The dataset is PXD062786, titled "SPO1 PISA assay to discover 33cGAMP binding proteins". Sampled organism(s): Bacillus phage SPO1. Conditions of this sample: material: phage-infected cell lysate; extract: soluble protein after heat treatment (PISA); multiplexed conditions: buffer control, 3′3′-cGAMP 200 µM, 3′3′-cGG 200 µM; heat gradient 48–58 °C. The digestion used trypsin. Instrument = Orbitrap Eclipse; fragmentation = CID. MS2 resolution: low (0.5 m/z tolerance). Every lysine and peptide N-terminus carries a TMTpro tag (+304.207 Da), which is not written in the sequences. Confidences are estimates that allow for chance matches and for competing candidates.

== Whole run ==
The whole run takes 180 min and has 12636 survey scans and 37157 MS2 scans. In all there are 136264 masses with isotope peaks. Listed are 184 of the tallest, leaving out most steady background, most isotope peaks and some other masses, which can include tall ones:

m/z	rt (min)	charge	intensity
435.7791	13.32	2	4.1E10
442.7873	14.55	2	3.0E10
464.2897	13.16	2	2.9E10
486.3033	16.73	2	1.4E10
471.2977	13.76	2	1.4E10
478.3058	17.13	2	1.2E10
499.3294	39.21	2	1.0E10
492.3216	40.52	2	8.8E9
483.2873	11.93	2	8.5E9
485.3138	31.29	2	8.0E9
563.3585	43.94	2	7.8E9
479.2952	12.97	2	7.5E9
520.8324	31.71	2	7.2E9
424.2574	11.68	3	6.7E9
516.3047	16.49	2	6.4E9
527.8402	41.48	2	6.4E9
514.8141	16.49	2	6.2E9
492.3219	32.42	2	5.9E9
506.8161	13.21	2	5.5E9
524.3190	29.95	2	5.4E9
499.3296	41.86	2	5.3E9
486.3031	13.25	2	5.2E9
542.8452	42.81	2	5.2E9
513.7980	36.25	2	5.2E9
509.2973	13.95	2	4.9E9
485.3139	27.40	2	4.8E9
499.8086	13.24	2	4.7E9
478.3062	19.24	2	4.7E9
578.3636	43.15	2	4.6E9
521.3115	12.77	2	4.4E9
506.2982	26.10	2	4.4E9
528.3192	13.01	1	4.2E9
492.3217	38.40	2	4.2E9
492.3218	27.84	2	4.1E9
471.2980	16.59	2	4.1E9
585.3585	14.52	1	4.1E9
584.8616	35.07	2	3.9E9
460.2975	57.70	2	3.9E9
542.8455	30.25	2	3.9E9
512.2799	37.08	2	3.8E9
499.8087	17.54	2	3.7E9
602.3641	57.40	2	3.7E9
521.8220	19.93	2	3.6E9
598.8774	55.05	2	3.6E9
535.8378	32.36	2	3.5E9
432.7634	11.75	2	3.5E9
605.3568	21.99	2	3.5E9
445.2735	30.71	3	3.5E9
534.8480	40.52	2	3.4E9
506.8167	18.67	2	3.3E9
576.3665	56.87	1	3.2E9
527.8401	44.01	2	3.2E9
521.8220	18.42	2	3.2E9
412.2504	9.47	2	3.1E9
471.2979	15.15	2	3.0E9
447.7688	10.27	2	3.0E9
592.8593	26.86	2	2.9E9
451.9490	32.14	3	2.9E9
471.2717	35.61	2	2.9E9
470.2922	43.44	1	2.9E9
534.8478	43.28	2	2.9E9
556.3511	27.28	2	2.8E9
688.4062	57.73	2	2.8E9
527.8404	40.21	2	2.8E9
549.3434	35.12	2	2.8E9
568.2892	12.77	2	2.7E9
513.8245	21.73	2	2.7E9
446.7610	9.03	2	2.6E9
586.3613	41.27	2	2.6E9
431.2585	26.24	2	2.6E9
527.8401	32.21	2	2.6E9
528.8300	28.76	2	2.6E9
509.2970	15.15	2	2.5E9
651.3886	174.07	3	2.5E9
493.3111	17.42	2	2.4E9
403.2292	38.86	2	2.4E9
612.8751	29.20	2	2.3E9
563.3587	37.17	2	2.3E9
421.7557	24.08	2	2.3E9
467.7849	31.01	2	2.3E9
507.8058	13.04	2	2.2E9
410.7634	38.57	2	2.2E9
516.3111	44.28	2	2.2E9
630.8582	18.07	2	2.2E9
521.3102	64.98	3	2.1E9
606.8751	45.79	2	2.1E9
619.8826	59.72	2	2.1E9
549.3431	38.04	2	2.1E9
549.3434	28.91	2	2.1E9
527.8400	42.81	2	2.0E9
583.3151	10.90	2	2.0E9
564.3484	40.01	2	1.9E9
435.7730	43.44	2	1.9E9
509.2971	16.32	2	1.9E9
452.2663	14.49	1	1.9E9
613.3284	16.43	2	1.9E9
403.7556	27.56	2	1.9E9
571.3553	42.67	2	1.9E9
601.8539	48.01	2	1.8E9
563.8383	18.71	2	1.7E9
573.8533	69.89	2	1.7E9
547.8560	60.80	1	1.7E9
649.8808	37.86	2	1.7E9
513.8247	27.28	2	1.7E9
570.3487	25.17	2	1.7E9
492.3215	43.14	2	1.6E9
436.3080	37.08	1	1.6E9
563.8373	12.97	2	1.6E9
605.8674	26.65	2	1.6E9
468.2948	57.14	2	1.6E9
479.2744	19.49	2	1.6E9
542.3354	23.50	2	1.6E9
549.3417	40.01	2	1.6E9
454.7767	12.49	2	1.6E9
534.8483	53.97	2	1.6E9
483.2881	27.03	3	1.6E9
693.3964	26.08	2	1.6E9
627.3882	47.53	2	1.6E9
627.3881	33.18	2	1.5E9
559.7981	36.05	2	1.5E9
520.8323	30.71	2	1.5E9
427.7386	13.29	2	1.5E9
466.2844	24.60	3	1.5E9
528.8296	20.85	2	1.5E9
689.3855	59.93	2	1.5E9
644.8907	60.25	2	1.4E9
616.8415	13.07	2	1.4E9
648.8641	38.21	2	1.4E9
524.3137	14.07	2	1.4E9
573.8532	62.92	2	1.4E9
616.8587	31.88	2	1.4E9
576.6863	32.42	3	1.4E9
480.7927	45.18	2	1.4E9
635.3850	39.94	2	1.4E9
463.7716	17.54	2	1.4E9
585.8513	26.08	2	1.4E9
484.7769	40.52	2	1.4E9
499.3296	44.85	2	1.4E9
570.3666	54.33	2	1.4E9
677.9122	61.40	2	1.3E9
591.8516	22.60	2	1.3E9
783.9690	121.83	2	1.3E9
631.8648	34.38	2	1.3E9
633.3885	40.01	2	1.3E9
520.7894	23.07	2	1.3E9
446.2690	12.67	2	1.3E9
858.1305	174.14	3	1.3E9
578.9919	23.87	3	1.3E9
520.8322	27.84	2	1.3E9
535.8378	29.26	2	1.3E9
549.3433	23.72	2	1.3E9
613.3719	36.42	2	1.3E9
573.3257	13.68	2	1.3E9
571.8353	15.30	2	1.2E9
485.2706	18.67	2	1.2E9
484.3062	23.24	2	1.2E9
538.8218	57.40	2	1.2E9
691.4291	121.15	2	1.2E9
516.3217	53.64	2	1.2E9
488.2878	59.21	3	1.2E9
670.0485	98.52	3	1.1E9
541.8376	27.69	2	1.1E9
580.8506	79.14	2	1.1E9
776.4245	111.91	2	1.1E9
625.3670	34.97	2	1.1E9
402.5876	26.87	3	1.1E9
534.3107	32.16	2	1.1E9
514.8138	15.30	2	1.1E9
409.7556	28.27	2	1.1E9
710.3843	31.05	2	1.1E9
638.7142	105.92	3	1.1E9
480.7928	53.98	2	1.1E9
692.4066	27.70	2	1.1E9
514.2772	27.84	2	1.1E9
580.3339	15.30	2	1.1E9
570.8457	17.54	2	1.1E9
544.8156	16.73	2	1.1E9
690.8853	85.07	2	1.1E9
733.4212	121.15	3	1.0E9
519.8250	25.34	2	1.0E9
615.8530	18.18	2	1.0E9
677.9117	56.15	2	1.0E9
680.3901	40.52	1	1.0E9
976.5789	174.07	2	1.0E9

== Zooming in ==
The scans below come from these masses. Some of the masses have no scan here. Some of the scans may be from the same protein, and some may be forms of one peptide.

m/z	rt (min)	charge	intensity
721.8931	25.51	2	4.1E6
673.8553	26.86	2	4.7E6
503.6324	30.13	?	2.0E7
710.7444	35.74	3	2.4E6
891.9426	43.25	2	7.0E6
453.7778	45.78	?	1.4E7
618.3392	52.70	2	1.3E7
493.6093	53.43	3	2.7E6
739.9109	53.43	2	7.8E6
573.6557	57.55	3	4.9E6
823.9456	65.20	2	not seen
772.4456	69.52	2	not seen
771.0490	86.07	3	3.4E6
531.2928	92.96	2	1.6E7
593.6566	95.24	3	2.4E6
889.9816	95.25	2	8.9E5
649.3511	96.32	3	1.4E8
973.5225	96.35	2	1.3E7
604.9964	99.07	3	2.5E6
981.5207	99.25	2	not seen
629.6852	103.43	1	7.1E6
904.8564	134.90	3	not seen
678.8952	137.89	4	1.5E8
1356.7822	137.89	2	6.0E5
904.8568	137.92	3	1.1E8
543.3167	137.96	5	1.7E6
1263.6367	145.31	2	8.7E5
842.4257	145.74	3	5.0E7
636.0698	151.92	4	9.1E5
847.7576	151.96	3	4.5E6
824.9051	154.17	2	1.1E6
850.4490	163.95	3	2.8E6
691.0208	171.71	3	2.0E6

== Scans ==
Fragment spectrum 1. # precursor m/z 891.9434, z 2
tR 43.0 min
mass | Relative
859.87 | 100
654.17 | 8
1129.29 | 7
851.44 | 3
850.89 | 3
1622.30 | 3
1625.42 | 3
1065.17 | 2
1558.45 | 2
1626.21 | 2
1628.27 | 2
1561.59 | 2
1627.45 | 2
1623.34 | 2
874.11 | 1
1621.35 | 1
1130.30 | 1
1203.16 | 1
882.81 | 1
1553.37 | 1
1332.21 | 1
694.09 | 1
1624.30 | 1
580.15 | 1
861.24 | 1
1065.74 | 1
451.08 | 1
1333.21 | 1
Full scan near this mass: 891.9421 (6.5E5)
Peaks accounted for: 451.08 y1; 580.15 y2; 1129.29 y7; 654.17 b3; 1130.30 y7 13C
Possible identities: {"SFDSM[Oxidation]NSNEK": "fair, 65%"}
Source protein: Gene 30 protein (30, Q38423), if the peptide is right

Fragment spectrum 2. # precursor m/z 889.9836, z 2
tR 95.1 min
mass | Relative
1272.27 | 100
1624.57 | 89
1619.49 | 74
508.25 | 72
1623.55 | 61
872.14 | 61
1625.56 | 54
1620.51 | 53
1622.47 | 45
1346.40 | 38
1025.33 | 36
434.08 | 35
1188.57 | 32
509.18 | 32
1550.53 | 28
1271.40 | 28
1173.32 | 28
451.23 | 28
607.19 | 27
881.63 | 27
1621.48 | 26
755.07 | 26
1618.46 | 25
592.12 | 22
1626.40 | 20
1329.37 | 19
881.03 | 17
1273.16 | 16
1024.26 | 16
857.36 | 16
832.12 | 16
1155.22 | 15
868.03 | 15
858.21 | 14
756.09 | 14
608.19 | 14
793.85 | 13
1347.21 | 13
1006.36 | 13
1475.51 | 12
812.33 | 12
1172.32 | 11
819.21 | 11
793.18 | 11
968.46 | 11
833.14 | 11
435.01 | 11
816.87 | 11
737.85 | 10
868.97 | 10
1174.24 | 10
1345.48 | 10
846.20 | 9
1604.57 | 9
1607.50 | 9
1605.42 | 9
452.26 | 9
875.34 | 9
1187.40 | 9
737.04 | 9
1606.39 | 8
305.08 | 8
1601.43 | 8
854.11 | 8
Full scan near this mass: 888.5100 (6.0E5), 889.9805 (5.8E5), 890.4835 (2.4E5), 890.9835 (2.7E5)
Peaks accounted for: 451.23 y1; 508.25 y2; 607.19 y3; 793.18 y4; 1024.26 y7; 1187.40 y8; 1345.48 y10; 434.08 b1; 592.12 b3; 755.07 b4; 812.33 b5; 1172.32 b8; 1271.40 b9; 1006.36 y7-H2O; 881.03 p-H2O++; 435.01 b1 13C; 452.26 y1 13C; 509.18 y2 13C; 608.19 y3 13C; 756.09 b4 13C
Possible identities: {"EGTYGSSWVGK": "firm, 99%"}
Source protein: Gene 30 protein (30, Q38423)

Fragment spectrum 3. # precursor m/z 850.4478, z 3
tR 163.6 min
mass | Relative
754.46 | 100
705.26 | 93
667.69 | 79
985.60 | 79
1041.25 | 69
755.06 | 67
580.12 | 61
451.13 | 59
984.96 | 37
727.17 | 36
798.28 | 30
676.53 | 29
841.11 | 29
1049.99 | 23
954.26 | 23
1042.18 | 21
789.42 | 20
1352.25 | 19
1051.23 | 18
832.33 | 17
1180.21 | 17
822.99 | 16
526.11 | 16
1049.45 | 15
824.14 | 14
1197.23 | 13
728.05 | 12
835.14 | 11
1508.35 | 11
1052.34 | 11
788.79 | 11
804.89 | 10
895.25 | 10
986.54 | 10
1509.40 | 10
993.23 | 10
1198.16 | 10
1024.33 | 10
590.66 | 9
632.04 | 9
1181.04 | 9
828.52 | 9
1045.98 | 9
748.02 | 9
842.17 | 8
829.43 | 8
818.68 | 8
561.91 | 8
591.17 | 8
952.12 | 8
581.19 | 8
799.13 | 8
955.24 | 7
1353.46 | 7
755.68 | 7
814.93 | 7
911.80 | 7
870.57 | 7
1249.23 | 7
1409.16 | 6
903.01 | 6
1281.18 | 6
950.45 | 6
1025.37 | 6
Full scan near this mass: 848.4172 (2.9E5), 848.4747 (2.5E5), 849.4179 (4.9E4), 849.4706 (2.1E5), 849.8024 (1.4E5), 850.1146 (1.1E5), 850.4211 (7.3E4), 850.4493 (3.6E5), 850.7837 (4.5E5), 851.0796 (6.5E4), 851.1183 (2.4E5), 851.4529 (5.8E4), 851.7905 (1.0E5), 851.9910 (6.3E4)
Peaks accounted for: 451.13 y1; 580.12 y2; 727.17 y3; 841.11 y4; 954.26 y5; 1041.25 y6; 1197.23 y8; 748.02 b4; 895.25 b5; 952.12 b6; 526.11 b7++; 1180.21 b8; 1281.18 b9; 1352.25 b10; 705.26 b11++; 1508.35 b12; 754.46 b12++; 798.28 b13++; 911.80 b15++; 985.60 b16++; 1024.33 y6-NH3; 818.68 y13-H2O++; 632.04 b9-H2O++; 667.69 b10-H2O++; 1049.99 b17++ or y17-NH3++; 581.19 y2 13C; 728.05 y3 13C; 842.17 y4 13C; 955.24 y5 13C; 1025.37 y6-NH3 13C; 1042.18 y6 13C; 1181.04 b8 13C; 1198.16 y8 13C; 1509.40 b12 13C
Possible identities: {"EADQFGVETAGVSLNFEK": "firm, 99%"}

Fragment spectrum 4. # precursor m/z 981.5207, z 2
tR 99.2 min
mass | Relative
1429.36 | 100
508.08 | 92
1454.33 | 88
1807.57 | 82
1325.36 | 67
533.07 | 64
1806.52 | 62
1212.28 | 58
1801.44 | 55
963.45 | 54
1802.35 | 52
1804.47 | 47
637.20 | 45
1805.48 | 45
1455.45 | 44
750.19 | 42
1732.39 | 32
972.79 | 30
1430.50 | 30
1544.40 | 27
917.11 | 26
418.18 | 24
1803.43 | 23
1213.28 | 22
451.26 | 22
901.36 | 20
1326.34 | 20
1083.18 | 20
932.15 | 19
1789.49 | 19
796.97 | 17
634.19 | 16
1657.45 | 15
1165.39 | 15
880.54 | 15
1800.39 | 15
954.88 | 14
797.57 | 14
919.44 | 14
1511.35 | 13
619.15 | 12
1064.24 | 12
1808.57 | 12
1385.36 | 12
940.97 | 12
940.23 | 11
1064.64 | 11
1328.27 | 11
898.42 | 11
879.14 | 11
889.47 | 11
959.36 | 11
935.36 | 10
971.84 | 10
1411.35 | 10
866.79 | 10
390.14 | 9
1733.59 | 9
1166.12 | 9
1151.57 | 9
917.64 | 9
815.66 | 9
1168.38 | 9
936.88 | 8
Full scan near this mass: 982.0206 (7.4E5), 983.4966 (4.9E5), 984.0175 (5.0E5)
Peaks accounted for: 451.26 y1; 508.08 y2; 637.20 y3; 750.19 y4; 879.14 y5; 1064.24 y7; 1165.39 y8; 1328.27 y9; 1429.36 y10; 1544.40 y11; 418.18 b1; 533.07 b2; 634.19 b3; 796.97 b4; 898.42 b5; 1083.18 b7; 1212.28 b8; 1325.36 b9; 1454.33 b10; 1511.35 b11; 619.15 y3-H2O; 390.14 a1; 1213.28 b8 13C; 1326.34 b9 13C; 1430.50 y10 13C; 1455.45 b10 13C
Possible identities: {"LDTM[Dioxidation]TANEIEGK": "good, 90%"}
Source protein: Gene 30 protein (30, Q38423)

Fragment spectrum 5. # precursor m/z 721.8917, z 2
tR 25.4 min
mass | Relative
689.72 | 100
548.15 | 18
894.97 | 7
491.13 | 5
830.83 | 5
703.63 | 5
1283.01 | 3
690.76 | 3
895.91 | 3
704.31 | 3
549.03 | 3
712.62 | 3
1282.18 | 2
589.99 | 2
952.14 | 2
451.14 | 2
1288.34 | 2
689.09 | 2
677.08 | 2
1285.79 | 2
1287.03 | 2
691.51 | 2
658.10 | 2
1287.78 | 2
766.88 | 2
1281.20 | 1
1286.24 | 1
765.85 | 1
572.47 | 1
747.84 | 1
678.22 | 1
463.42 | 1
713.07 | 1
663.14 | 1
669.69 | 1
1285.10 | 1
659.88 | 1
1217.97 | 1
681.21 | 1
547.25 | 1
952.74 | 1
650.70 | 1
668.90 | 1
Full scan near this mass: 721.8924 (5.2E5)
Peaks accounted for: 451.14 y1; 491.13 b2; 548.15 b3 or y2
Possible identities: {"GEGM[Oxidation]AEPK": "tentative, 50%"}
Source protein: Gene 30 protein (30, Q38423), if the peptide is right

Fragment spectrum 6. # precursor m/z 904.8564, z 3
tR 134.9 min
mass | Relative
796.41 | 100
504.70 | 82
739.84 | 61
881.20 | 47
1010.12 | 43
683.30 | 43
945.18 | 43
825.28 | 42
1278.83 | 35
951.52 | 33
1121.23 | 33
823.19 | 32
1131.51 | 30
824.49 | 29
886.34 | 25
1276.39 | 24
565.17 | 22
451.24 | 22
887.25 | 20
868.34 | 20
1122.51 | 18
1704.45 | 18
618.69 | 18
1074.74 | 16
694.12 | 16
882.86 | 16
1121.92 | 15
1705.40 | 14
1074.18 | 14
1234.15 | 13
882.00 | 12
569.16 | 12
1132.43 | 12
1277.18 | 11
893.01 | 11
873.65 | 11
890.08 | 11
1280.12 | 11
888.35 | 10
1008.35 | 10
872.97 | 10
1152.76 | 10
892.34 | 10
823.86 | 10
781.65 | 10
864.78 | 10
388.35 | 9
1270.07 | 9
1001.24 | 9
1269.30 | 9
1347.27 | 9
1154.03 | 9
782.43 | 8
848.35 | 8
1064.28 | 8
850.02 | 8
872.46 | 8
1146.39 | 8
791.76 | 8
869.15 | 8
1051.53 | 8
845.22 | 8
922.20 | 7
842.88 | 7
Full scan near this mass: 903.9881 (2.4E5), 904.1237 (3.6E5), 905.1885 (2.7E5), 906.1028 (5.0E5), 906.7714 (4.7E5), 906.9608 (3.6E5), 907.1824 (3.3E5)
Peaks accounted for: 451.24 y1; 565.17 y2; 694.12 y3; 823.19 y4; 951.52 y5; 1064.28 y6; 1121.23 y7; 1008.35 b4; 504.70 b4++; 569.16 b5++; 618.69 b6++; 683.30 b7++; 739.84 b8++; 796.41 b9++; 825.28 b10++; 881.20 b11++; 945.18 b12++; 1010.12 b13++; 1074.74 b14++; 1131.51 b15++; 872.46 b11-H2O++; 1122.51 b15-H2O++
Possible identities: {"KVGDEVEIIGLQEENK": "firm, 99%"}

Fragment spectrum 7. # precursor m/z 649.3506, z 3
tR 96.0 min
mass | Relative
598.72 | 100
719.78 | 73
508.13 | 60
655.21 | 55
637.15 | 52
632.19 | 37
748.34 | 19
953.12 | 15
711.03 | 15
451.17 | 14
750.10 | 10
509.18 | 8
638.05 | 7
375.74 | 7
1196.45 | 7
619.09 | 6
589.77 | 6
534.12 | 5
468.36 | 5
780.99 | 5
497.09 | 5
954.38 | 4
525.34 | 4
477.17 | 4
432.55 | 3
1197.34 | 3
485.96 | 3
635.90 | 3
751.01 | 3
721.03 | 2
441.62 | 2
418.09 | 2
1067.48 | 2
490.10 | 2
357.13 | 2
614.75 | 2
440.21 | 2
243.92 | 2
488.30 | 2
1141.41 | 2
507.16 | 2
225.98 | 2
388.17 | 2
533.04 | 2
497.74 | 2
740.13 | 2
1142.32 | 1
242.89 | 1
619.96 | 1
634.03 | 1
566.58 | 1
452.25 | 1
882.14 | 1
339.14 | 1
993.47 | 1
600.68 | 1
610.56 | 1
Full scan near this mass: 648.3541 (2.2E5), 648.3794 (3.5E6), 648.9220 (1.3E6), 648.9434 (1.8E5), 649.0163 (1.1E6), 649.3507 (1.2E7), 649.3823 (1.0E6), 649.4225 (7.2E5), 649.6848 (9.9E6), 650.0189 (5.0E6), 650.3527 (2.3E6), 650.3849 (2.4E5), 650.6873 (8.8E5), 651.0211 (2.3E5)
Against scan 4, this peptide measures about 16.00 Da lighter. The peaks in common include scan 4's b1, y1, y2, y3 and y4. Shifted by that mass: that scan's b7 to 1067.48, b8 to 1196.45.
Peaks accounted for: 451.17 y1; 508.13 y2; 637.15 y3; 750.10 y4; 375.74 y4++; 497.09 y6++; 418.09 b1; 953.12 b6; 477.17 b6++; 1067.48 b7; 534.12 b7++; 1196.45 b8; 598.72 b8++; 655.21 b9++; 719.78 b10++; 748.34 b11++; 490.10 y2-H2O; 619.09 y3-H2O; 589.77 b8-H2O++; 711.03 b10-H2O++ or b10-NH3++; 452.25 y1 13C; 509.18 y2 13C; 619.96 y3-H2O 13C; 638.05 y3 13C; 751.01 y4 13C; 1197.34 b8 13C
Possible identities: {"LDTM[Oxidation]TANEIEGK": "firm, 99%"}
Source protein: Gene 30 protein (30, Q38423)

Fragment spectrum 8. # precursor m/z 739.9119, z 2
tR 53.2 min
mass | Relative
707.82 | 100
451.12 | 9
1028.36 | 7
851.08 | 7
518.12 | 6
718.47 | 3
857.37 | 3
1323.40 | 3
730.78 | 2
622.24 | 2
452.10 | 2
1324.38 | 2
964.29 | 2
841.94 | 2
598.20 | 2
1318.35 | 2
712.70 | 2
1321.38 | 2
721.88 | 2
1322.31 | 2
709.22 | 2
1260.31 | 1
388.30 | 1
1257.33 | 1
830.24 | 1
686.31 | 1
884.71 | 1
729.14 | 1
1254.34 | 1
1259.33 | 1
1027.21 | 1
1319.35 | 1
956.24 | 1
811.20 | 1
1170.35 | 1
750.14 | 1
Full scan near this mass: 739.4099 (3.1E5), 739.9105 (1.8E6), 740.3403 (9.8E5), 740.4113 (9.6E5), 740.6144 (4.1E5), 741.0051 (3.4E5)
Peaks accounted for: 451.12 y1; 857.37 y4; 452.10 b1; 622.24 b3; 1028.36 b6; 730.78 p-H2O++
Possible identities: {"M[Oxidation]AVQYDK": "good, 85%"}
Source protein: Gene 30 protein (30, Q38423)

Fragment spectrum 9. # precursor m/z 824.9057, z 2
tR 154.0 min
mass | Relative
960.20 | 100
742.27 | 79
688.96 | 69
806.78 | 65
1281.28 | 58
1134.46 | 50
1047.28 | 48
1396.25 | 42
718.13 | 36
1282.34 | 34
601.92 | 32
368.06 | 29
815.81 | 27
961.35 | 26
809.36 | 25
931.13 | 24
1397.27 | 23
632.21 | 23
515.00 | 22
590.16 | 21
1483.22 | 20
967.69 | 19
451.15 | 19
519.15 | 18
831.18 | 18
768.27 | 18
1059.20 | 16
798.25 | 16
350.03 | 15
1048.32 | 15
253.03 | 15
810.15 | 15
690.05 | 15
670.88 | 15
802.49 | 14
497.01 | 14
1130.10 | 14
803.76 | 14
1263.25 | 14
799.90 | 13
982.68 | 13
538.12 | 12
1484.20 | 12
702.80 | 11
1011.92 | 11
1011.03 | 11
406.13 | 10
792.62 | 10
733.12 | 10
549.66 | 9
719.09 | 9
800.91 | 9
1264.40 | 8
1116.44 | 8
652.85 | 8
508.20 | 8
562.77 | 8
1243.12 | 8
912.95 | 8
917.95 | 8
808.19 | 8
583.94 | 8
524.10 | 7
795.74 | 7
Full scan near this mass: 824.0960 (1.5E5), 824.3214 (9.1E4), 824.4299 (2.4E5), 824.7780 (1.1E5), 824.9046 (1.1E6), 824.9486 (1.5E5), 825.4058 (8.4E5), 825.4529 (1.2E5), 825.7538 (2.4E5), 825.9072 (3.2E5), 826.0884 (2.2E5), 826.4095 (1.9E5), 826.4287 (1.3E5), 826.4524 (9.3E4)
Peaks accounted for: 253.03 y2; 368.06 y3; 515.00 y4; 601.92 y5; 688.96 y6; 931.13 y8; 1059.20 y9; 1130.10 y10; 1243.12 y11; 406.13 b1; 519.15 b2; 590.16 b3; 718.13 b4; 831.18 b5; 960.20 b6; 1047.28 b7; 1134.46 b8; 1281.28 b9; 1396.25 b10; 583.94 y5-H2O; 670.88 y6-H2O; 1116.44 b8-H2O; 815.81 p-H2O++; 690.05 y6 13C; 719.09 b4 13C; 961.35 b6 13C; 1048.32 b7 13C; 1282.34 b9 13C; 1397.27 b10 13C
Possible identities: {"TLAQLESSFDSM[Oxidation]": "firm, 99%"}
Source protein: Gene 30 protein (30, Q38423)

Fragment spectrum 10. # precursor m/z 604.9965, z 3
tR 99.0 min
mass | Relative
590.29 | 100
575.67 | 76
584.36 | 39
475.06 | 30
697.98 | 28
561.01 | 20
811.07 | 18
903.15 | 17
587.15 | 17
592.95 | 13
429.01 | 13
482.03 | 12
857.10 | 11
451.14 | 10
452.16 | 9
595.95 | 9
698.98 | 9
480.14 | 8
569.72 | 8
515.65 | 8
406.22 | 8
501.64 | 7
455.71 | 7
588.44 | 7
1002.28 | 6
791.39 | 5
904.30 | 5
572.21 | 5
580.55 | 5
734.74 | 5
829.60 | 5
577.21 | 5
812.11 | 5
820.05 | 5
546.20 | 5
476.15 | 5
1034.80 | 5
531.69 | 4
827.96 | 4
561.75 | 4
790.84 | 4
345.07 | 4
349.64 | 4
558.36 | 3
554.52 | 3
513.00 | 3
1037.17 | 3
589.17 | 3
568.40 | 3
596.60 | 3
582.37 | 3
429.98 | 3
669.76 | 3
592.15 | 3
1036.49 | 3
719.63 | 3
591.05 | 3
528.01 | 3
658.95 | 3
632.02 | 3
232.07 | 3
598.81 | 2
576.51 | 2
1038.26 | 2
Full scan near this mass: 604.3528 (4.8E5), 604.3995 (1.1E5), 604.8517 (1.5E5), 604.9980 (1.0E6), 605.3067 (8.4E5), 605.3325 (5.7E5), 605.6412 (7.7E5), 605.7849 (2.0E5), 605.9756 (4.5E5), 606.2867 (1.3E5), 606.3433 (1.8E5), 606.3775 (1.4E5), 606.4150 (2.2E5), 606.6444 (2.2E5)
Peaks accounted for: 345.07 y3; 482.03 y4; 697.98 y6; 513.00 y9++; 669.76 y12++; 475.06 b2; 572.21 b3; 903.15 b6; 1002.28 b7; 501.64 b7++; 734.74 b11++; 811.07 y7 or b13-H2O++; 476.15 b2 13C; 698.98 y6 13C; 904.30 b6 13C
Possible identities: {"AVPSEDVLSEHLGR": "firm, 99%"}

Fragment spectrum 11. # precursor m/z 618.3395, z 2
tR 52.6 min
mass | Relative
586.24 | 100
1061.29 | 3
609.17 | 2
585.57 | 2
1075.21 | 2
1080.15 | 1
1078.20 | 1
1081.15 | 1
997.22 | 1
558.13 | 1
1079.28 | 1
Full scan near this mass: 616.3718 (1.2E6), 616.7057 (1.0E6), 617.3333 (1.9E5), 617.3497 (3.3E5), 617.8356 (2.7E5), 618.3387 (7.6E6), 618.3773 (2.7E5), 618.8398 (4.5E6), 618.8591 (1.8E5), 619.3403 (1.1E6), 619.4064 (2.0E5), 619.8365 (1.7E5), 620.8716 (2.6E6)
Peaks accounted for: 1061.29 b7
Possible identities: {"GIM[Oxidation]PNIDR": "tentative, 60%"}
Source protein: Gene 30 protein (30, Q38423), if the peptide is right

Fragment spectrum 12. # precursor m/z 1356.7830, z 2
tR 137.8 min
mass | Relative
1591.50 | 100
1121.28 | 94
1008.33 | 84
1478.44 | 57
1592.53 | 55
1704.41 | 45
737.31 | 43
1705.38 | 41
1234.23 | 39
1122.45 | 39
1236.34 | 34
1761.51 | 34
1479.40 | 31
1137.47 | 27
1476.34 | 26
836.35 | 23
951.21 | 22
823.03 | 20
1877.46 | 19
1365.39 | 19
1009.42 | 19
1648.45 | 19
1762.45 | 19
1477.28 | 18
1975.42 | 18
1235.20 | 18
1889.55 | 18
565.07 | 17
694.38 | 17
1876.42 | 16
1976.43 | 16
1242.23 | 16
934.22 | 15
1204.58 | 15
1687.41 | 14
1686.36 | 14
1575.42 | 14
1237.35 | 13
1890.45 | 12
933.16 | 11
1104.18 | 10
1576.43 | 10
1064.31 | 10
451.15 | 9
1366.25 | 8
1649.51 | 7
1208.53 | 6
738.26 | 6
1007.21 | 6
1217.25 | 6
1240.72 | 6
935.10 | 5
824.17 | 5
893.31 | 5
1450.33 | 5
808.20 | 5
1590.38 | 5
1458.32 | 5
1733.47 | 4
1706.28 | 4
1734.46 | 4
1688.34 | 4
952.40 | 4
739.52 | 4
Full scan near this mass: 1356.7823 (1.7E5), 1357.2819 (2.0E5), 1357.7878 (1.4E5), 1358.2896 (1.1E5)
Same neutral mass as scan 6, in a different charge state, but 3 min later. Shared peaks include scan 6's b4, y1, y2, y3, y4, y5, y6 and y7.
Peaks accounted for: 451.15 y1; 565.07 y2; 694.38 y3; 823.03 y4; 951.21 y5; 1064.31 y6; 1121.28 y7; 1234.23 y8; 1476.34 y10; 1575.42 y11; 737.31 b1; 836.35 b2; 893.31 b3; 1008.33 b4; 1137.47 b5; 1236.34 b6; 1365.39 b7; 1478.44 b8; 1591.50 b9; 933.16 y5-H2O; 934.22 y5-NH3; 1104.18 y7-NH3; 1217.25 y8-NH3; 1458.32 y10-H2O; 808.20 a2; 1208.53 a6; 738.26 b1 13C; 824.17 y4 13C; 935.10 y5-NH3 13C; 952.40 y5 13C; 1009.42 b4 13C; 1122.45 y7 13C; 1235.20 y8 13C; 1237.35 b6 13C; 1366.25 b7 13C; 1477.28 y10 13C; 1479.40 b8 13C; 1576.43 y11 13C; 1592.53 b9 13C
Possible identities: {"KVGDEVEIIGLQEENK": "firm, 99%"}

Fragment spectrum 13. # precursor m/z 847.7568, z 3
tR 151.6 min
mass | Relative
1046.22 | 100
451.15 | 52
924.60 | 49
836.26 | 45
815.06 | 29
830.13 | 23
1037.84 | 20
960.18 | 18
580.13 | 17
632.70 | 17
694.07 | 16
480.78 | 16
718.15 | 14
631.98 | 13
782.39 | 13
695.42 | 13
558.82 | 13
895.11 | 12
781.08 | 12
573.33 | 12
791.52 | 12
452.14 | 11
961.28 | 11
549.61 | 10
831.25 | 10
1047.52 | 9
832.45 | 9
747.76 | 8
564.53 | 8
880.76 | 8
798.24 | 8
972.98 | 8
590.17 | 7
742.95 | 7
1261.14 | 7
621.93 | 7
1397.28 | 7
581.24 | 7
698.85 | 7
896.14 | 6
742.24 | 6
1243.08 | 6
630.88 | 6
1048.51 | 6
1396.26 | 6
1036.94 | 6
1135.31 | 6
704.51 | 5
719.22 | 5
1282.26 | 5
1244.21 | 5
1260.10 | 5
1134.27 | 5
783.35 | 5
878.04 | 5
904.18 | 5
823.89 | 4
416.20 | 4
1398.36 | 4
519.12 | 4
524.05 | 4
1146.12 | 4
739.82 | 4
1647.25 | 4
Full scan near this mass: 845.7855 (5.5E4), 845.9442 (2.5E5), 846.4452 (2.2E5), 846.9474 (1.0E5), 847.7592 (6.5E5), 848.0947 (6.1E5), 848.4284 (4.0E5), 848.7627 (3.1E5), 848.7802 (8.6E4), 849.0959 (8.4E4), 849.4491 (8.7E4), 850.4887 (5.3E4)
Against scan 9, the neutral mass is about 892.45 Da heavier. Recurring here: that scan's b2, b3, b4, b6, b7, b8 and b10. Moved by the same mass: scan 9's y3 to 1260.10 (y8 here).
Peaks accounted for: 451.15 y1; 580.13 y2; 694.07 y3; 781.08 y4; 895.11 y5; 573.33 y7++; 1260.10 y8; 747.76 y10++; 791.52 y11++; 519.12 b2; 590.17 b3; 718.15 b4; 960.18 b6; 480.78 b6++; 1047.52 b7; 1134.27 b8; 1396.26 b10; 698.85 b10++; 742.24 b11++; 823.89 b12++; 880.76 b13++; 924.60 b14++; 1046.22 b16++; 558.82 b8-H2O++; 631.98 b9-H2O++; 815.06 b12-H2O++ or b12-NH3++; 452.14 y1 13C; 581.24 y2 13C; 719.22 b4 13C; 896.14 y5 13C; 961.28 b6 13C; 1048.51 b7 13C
Possible identities: {"TLAQLESSFDSM[Dioxidation]NSNEK": "good, 90%"}
Source protein: Gene 30 protein (30, Q38423)

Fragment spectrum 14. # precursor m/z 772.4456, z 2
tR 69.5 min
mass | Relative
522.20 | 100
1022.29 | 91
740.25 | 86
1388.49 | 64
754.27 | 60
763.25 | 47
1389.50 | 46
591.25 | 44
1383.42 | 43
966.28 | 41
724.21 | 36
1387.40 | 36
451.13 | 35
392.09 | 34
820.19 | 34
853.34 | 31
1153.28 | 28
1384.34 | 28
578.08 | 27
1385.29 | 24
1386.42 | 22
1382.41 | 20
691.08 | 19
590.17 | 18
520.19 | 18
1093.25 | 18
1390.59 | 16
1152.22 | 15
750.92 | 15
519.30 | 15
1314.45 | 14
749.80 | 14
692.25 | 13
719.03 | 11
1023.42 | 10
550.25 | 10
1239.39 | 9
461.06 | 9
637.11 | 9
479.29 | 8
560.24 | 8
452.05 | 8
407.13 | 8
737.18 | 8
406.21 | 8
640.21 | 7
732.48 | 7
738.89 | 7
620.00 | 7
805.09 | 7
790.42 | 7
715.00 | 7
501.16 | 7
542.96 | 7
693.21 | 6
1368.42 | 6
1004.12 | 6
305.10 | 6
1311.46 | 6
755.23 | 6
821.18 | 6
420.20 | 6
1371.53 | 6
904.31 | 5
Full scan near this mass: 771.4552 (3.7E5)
Peaks accounted for: 522.20 y2; 637.11 y3; 724.21 y4; 853.34 y5; 966.28 y6; 1152.22 y8; 392.09 b1; 479.29 b2; 578.08 b3; 691.08 b4; 820.19 b5; 1022.29 b7; 1093.25 b8; 620.00 y3-NH3; 461.06 b2-H2O; 560.24 b3-H2O; 1004.12 b7-H2O; 550.25 a3; 451.13 y1 or a2; 763.25 p-H2O++; 821.18 b5 13C; 1023.42 b7 13C
Possible identities: {"SSVLESDAK": "firm, 99%"}

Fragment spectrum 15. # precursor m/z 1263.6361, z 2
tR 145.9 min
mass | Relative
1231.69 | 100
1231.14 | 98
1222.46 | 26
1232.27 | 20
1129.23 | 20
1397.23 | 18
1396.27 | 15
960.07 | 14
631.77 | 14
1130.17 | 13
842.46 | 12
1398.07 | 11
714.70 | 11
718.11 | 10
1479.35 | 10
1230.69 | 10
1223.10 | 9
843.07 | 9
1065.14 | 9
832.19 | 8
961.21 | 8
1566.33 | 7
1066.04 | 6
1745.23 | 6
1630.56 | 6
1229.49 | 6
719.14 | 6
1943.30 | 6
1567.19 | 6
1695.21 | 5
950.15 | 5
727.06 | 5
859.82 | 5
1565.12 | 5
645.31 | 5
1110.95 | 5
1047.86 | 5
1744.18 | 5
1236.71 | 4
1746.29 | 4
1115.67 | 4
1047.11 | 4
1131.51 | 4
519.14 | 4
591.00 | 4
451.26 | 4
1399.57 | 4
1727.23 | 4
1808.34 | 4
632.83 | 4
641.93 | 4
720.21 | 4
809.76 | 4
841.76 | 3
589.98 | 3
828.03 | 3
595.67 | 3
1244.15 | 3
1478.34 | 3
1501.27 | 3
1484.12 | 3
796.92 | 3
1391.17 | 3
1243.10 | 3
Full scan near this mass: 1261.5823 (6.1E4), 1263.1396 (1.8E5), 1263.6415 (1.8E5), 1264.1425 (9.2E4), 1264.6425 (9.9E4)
Peaks accounted for: 451.26 y1; 1129.23 y7; 1244.15 y8; 1478.34 y10; 519.14 b2; 589.98 b3; 718.11 b4; 1396.27 b10; 1630.56 b12; 719.14 b4 13C; 1130.17 y7 13C
Possible identities: {"TLAQLESSFDSM[Oxidation]NSNEK via the M+1 peak": "good, 90%"}
Source protein: Gene 30 protein (30, Q38423)

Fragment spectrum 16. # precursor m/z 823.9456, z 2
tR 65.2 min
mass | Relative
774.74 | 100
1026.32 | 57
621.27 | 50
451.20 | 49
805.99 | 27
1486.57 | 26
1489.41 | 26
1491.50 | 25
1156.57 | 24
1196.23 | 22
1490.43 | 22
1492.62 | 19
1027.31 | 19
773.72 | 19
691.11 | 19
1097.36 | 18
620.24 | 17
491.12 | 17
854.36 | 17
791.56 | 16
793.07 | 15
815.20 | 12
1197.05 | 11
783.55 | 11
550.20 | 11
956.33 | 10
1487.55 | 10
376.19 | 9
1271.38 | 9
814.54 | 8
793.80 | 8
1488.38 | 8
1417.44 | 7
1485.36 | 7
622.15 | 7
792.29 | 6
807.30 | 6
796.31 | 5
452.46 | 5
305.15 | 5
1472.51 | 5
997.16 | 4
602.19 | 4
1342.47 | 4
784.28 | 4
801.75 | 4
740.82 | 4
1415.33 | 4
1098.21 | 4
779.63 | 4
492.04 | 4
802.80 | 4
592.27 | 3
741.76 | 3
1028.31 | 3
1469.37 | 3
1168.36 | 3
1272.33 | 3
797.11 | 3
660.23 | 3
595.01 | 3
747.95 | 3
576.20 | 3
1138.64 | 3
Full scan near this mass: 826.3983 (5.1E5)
Peaks accounted for: 451.20 y1; 550.20 y2; 621.27 y3; 793.07 y5; 956.33 y6; 1156.57 y8; 1271.38 y9; 376.19 b1; 491.12 b2; 620.24 b3; 691.11 b4; 854.36 b5; 1026.32 b7; 1097.36 b8; 1196.23 b9; 1138.64 y8-H2O; 602.19 b3-H2O; 592.27 a3; 1168.36 a9; 492.04 b2 13C; 622.15 y3 13C; 1098.21 b8 13C; 1197.05 b9 13C; 1272.33 y9 13C
Possible identities: {"ADEAYGDAVK": "firm, 99%"}

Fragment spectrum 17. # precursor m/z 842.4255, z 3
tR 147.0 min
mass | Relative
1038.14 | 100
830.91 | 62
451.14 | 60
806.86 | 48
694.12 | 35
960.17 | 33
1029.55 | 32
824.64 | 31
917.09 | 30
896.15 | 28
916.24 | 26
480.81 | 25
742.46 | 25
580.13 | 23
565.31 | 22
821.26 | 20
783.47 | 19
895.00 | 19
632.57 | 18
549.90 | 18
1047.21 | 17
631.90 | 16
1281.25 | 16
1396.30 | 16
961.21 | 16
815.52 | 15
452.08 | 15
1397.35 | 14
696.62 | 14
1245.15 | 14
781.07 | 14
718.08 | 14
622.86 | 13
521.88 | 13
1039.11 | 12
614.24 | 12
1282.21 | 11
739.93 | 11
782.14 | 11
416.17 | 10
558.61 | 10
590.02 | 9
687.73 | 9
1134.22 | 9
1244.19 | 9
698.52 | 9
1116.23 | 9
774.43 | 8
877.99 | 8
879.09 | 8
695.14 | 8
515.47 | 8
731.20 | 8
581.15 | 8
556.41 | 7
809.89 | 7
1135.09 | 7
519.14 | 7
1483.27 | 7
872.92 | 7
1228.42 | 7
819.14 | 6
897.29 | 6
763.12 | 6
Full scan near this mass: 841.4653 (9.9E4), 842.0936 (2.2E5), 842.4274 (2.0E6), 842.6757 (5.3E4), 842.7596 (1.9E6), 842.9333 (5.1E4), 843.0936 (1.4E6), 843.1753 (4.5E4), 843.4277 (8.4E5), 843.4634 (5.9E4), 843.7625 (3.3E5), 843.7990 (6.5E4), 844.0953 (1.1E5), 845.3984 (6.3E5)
Compared with scan 9, this peptide measures about 876.46 Da heavier. Shared peaks include scan 9's b2, b3, b4, b6, b7, b8, b9 and b10. Moved by the same mass: scan 9's y3 to 1244.19 (y8 here).
Peaks accounted for: 451.14 y1; 580.13 y2; 694.12 y3; 781.07 y4; 895.00 y5; 1244.19 y8; 622.86 y8++; 696.62 y9++; 739.93 y10++; 783.47 y11++; 519.14 b2; 590.02 b3; 718.08 b4; 960.17 b6; 1047.21 b7; 1134.22 b8; 1281.25 b9; 1396.30 b10; 698.52 b10++; 1483.27 b11; 742.46 b11++; 815.52 b12++; 872.92 b13++; 916.24 b14++; 1038.14 b16++; 763.12 y4-H2O; 1116.23 b8-H2O; 558.61 b8-H2O++; 806.86 b12-H2O++; 452.08 y1 13C; 581.15 y2 13C; 695.14 y3 13C; 961.21 b6 13C; 1135.09 b8 13C; 1282.21 b9 13C; 1397.35 b10 13C
Possible identities: {"TLAQLESSFDSM[Oxidation]NSNEK": "firm, 99%"}
Source protein: Gene 30 protein (30, Q38423)

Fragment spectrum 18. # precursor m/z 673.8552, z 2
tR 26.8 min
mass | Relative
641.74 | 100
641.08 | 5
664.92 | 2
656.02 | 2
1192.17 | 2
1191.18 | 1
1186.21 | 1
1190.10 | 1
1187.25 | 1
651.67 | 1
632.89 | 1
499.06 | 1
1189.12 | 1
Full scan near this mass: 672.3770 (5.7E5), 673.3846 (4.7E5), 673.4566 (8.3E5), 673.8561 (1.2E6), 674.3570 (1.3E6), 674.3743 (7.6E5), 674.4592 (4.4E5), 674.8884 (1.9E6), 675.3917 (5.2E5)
Peaks accounted for: 664.92 p-H2O++
Possible identities: {"SM[Oxidation]QQTYIR": "tentative, 60%"}

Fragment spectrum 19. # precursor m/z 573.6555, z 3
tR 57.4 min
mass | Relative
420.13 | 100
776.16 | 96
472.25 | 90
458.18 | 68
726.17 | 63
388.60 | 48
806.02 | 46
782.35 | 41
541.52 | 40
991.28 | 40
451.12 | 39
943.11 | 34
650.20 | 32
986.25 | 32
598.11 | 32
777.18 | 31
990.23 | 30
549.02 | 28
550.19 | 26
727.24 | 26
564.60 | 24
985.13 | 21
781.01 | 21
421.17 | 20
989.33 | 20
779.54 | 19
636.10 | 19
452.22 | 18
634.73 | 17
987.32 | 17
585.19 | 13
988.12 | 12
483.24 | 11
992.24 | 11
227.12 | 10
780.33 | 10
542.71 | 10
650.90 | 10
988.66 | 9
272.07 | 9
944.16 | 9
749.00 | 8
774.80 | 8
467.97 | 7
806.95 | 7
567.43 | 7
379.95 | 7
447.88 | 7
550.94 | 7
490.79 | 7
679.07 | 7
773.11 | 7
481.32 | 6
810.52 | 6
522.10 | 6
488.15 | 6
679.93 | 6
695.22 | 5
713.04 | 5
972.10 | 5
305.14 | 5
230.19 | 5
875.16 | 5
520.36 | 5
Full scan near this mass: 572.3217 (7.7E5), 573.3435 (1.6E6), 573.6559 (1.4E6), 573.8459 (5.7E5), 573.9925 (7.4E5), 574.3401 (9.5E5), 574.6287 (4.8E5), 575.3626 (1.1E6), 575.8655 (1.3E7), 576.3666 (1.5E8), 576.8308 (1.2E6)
Peaks accounted for: 451.12 y1; 679.07 y3; 776.16 y4; 388.60 y4++; 305.14 y5+++; 650.20 y9++; 420.13 b1; 636.10 b3; 749.00 b4; 806.02 b5; 943.11 b6; 472.25 b6++; 585.19 b8++; 634.73 b9++; 421.17 b1 13C; 777.18 y4 13C; 806.95 b5 13C; 944.16 b6 13C
Possible identities: {"N[Deamidated]SELGHPEVK": "firm, 98%"}
Source protein: Gene 30 protein (30, Q38423)

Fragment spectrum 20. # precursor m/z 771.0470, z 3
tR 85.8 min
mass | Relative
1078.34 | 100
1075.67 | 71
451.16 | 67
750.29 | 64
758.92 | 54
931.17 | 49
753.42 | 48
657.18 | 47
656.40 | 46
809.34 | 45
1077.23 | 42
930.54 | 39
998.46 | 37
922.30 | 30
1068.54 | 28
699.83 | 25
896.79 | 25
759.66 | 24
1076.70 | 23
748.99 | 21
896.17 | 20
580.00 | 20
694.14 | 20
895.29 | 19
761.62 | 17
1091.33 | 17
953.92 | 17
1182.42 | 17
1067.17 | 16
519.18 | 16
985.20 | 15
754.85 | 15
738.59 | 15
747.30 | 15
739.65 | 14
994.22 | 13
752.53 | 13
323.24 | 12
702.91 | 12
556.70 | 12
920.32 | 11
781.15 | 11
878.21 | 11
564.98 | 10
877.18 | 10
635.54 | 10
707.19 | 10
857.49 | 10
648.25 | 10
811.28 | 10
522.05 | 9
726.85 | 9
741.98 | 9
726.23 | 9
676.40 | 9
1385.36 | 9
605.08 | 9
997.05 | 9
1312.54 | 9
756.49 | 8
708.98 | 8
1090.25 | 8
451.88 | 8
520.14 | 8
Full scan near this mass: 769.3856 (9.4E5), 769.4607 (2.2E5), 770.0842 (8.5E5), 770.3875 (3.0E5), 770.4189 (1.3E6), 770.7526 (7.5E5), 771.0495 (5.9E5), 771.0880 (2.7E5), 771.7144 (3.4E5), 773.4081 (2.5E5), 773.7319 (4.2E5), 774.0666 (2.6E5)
Compared with scan 17, the neutral mass is about 214.14 Da lighter. Recurring here: scan 17's y1, y2, y3, y4 and y5. Moved by the same mass, divided by the ion's charge: that scan's b8 to 920.32 (b6 here), b10 to 1182.42 (b8 here), b11++ to 635.54 (b9++ here), b14++ to 809.34 (b12++ here), b16++ to 931.17 (b14++ here).
Peaks accounted for: 451.16 y1; 580.00 y2; 694.14 y3; 781.15 y4; 895.29 y5; 564.98 y7++; 920.32 b6; 1182.42 b8; 635.54 b9++; 708.98 b10++; 809.34 b12++; 931.17 b14++; 878.21 y5-NH3; 699.83 b10-H2O++
Possible identities: {"AQLESSFDSM[Oxidation]NSNEK": "good, 90%"}
Source protein: Gene 30 protein (30, Q38423)

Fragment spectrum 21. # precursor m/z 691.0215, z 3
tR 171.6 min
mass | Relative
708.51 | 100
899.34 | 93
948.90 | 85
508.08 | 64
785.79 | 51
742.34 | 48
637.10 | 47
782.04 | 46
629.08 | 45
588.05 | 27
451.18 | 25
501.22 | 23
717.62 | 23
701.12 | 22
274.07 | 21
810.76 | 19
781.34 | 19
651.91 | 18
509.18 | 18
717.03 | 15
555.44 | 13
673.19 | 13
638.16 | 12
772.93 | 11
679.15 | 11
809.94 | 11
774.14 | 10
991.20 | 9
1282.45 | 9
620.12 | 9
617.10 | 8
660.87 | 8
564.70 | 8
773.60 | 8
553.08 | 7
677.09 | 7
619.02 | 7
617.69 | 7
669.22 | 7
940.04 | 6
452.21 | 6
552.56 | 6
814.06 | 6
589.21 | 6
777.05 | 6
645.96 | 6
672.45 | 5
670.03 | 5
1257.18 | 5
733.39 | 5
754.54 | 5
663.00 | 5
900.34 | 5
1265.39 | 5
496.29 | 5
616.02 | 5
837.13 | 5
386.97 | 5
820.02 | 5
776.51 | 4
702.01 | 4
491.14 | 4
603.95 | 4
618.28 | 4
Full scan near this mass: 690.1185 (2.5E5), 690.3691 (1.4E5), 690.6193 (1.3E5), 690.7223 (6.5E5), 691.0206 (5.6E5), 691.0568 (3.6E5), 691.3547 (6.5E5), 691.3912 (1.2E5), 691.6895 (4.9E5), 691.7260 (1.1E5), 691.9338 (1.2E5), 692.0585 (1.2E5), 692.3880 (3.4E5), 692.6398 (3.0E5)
Peaks accounted for: 274.07 y2; 386.97 y3; 501.22 y4; 588.05 y5; 701.12 y6; 651.91 y11++; 564.70 b7++; 629.08 b8++; 742.34 b10++; 785.79 b11++; 899.34 b13++; 948.90 b14++; 620.12 b8-H2O++; 733.39 b10-H2O++; 589.21 y5 13C; 702.01 y6 13C
Possible identities: {"YEDGETEELISNLVR": "good, 90%"}
Source protein: Gene 30 protein (30, Q38423)

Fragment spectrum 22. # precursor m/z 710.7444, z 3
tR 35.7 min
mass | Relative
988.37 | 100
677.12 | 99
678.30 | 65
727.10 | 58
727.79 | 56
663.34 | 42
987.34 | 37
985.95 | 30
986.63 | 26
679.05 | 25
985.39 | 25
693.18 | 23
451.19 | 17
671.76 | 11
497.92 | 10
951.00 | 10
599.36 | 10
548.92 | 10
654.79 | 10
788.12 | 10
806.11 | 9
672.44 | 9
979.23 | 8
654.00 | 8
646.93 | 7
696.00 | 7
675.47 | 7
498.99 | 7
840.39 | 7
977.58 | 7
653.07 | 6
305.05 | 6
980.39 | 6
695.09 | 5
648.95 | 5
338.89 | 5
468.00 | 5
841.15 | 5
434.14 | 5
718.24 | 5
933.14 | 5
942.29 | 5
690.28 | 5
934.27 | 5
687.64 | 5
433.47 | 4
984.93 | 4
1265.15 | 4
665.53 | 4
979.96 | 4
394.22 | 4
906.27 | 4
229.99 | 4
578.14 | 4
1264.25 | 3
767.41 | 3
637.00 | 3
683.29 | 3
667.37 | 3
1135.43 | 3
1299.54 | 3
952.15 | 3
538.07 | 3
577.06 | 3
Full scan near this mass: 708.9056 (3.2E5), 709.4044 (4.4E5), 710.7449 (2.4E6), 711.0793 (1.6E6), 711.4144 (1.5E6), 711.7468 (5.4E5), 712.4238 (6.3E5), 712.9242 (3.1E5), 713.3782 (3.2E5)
Peaks accounted for: 451.19 y1; 677.12 y3; 548.92 b4++; 599.36 b5++; 663.34 b6++; 727.10 b7++; 840.39 b9++; 977.58 b3-H2O; 654.79 b6-H2O++ or b6-NH3++
Possible identities: {"KEETTQQPEK": "firm, 99%"}
Source protein: Gene 30 protein (30, Q38423)

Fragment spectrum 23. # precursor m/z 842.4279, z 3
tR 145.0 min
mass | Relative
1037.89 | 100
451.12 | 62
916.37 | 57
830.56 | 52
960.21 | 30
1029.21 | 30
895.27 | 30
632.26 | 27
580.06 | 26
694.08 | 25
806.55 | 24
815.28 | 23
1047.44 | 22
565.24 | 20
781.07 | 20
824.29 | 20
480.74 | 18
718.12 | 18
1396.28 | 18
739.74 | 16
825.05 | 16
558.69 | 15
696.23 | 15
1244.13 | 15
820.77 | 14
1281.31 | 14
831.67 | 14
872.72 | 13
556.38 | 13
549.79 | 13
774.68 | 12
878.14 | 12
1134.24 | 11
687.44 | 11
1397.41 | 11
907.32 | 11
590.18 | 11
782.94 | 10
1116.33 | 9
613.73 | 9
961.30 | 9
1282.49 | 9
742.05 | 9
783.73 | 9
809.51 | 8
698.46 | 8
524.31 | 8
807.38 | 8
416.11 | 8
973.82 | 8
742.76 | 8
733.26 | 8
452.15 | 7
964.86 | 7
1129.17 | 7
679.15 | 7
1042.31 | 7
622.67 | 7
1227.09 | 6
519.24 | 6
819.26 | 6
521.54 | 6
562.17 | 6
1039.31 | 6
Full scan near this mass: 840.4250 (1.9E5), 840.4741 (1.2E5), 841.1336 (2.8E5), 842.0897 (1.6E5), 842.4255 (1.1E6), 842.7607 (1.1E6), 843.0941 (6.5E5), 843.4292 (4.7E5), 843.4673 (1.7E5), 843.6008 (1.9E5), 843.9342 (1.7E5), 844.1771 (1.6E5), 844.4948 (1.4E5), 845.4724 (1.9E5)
The same precursor as scan 17, but 2 min earlier. The peaks in common include scan 17's y2, y3, y4, y5, y8, y8++, y9++ and y10++.
Peaks accounted for: 451.12 y1; 580.06 y2; 694.08 y3; 781.07 y4; 895.27 y5; 1042.31 y6; 521.54 y6++; 1129.17 y7; 565.24 y7++; 1244.13 y8; 622.67 y8++; 696.23 y9++; 739.74 y10++; 782.94 y11++; 519.24 b2; 590.18 b3; 718.12 b4; 416.11 b5++; 960.21 b6; 1047.44 b7; 1134.24 b8; 1281.31 b9; 1396.28 b10; 698.46 b10++; 742.05 b11++; 872.72 b13++; 916.37 b14++; 1037.89 b16++; 878.14 y5-NH3; 1116.33 b8-H2O; 558.69 b8-H2O++; 632.26 b9-H2O++; 733.26 b11-H2O++; 907.32 b14-H2O++; 452.15 y1 13C; 961.30 b6 13C; 1282.49 b9 13C; 1397.41 b10 13C
Possible identities: {"TLAQLESSFDSM[Oxidation]NSNEK": "firm, 99%"}
Source protein: Gene 30 protein (30, Q38423)

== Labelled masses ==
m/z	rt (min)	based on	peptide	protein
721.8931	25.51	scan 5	GEGM[Oxidation]AEPK (uncertain)	Gene 30 protein (Q38423), if the peptide is right
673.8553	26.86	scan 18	SM[Oxidation]QQTYIR (uncertain)	-
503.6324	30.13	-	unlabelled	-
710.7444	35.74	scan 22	KEETTQQPEK	Gene 30 protein (Q38423)
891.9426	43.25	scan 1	SFDSM[Oxidation]NSNEK (uncertain)	Gene 30 protein (Q38423), if the peptide is right
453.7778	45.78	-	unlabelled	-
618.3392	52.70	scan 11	GIM[Oxidation]PNIDR (uncertain)	Gene 30 protein (Q38423), if the peptide is right
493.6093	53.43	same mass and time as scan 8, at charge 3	M[Oxidation]AVQYDK	Gene 30 protein (Q38423)
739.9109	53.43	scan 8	M[Oxidation]AVQYDK	Gene 30 protein (Q38423)
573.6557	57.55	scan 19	N[Deamidated]SELGHPEVK	Gene 30 protein (Q38423)
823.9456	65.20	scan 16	ADEAYGDAVK	-
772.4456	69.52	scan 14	SSVLESDAK	-
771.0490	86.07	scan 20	AQLESSFDSM[Oxidation]NSNEK	Gene 30 protein (Q38423)
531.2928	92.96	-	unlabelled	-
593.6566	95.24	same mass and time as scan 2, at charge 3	EGTYGSSWVGK	Gene 30 protein (Q38423)
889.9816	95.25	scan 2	EGTYGSSWVGK	Gene 30 protein (Q38423)
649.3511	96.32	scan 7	LDTM[Oxidation]TANEIEGK	Gene 30 protein (Q38423)
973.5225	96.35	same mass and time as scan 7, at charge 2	LDTM[Oxidation]TANEIEGK	Gene 30 protein (Q38423)
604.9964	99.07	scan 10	AVPSEDVLSEHLGR	-
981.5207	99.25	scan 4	LDTM[Dioxidation]TANEIEGK	Gene 30 protein (Q38423)
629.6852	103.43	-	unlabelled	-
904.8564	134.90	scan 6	KVGDEVEIIGLQEENK	-
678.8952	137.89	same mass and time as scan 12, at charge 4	KVGDEVEIIGLQEENK	-
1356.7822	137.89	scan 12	KVGDEVEIIGLQEENK	-
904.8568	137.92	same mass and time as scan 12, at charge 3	KVGDEVEIIGLQEENK	-
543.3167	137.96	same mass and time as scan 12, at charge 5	KVGDEVEIIGLQEENK	-
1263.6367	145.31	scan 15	TLAQLESSFDSM[Oxidation]NSNEK via the M+1 peak	Gene 30 protein (Q38423)
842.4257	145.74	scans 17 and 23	TLAQLESSFDSM[Oxidation]NSNEK	Gene 30 protein (Q38423)
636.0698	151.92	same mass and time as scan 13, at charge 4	TLAQLESSFDSM[Dioxidation]NSNEK	Gene 30 protein (Q38423)
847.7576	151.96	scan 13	TLAQLESSFDSM[Dioxidation]NSNEK	Gene 30 protein (Q38423)
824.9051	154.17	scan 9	TLAQLESSFDSM[Oxidation]	Gene 30 protein (Q38423)
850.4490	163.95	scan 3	EADQFGVETAGVSLNFEK	-
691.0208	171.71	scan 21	YEDGETEELISNLVR	Gene 30 protein (Q38423)

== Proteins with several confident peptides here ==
- Scans 2, 4, 7, 8, 9, 13, 15, 17, 19, 20, 21, 22 and 23: 9 peptides of Gene 30 protein (30, Q38423). These scans cover residues 34-68, 109-126, 143-154 and 157-173 of its 225 residues. Scans 1, 5 and 11 may belong here too.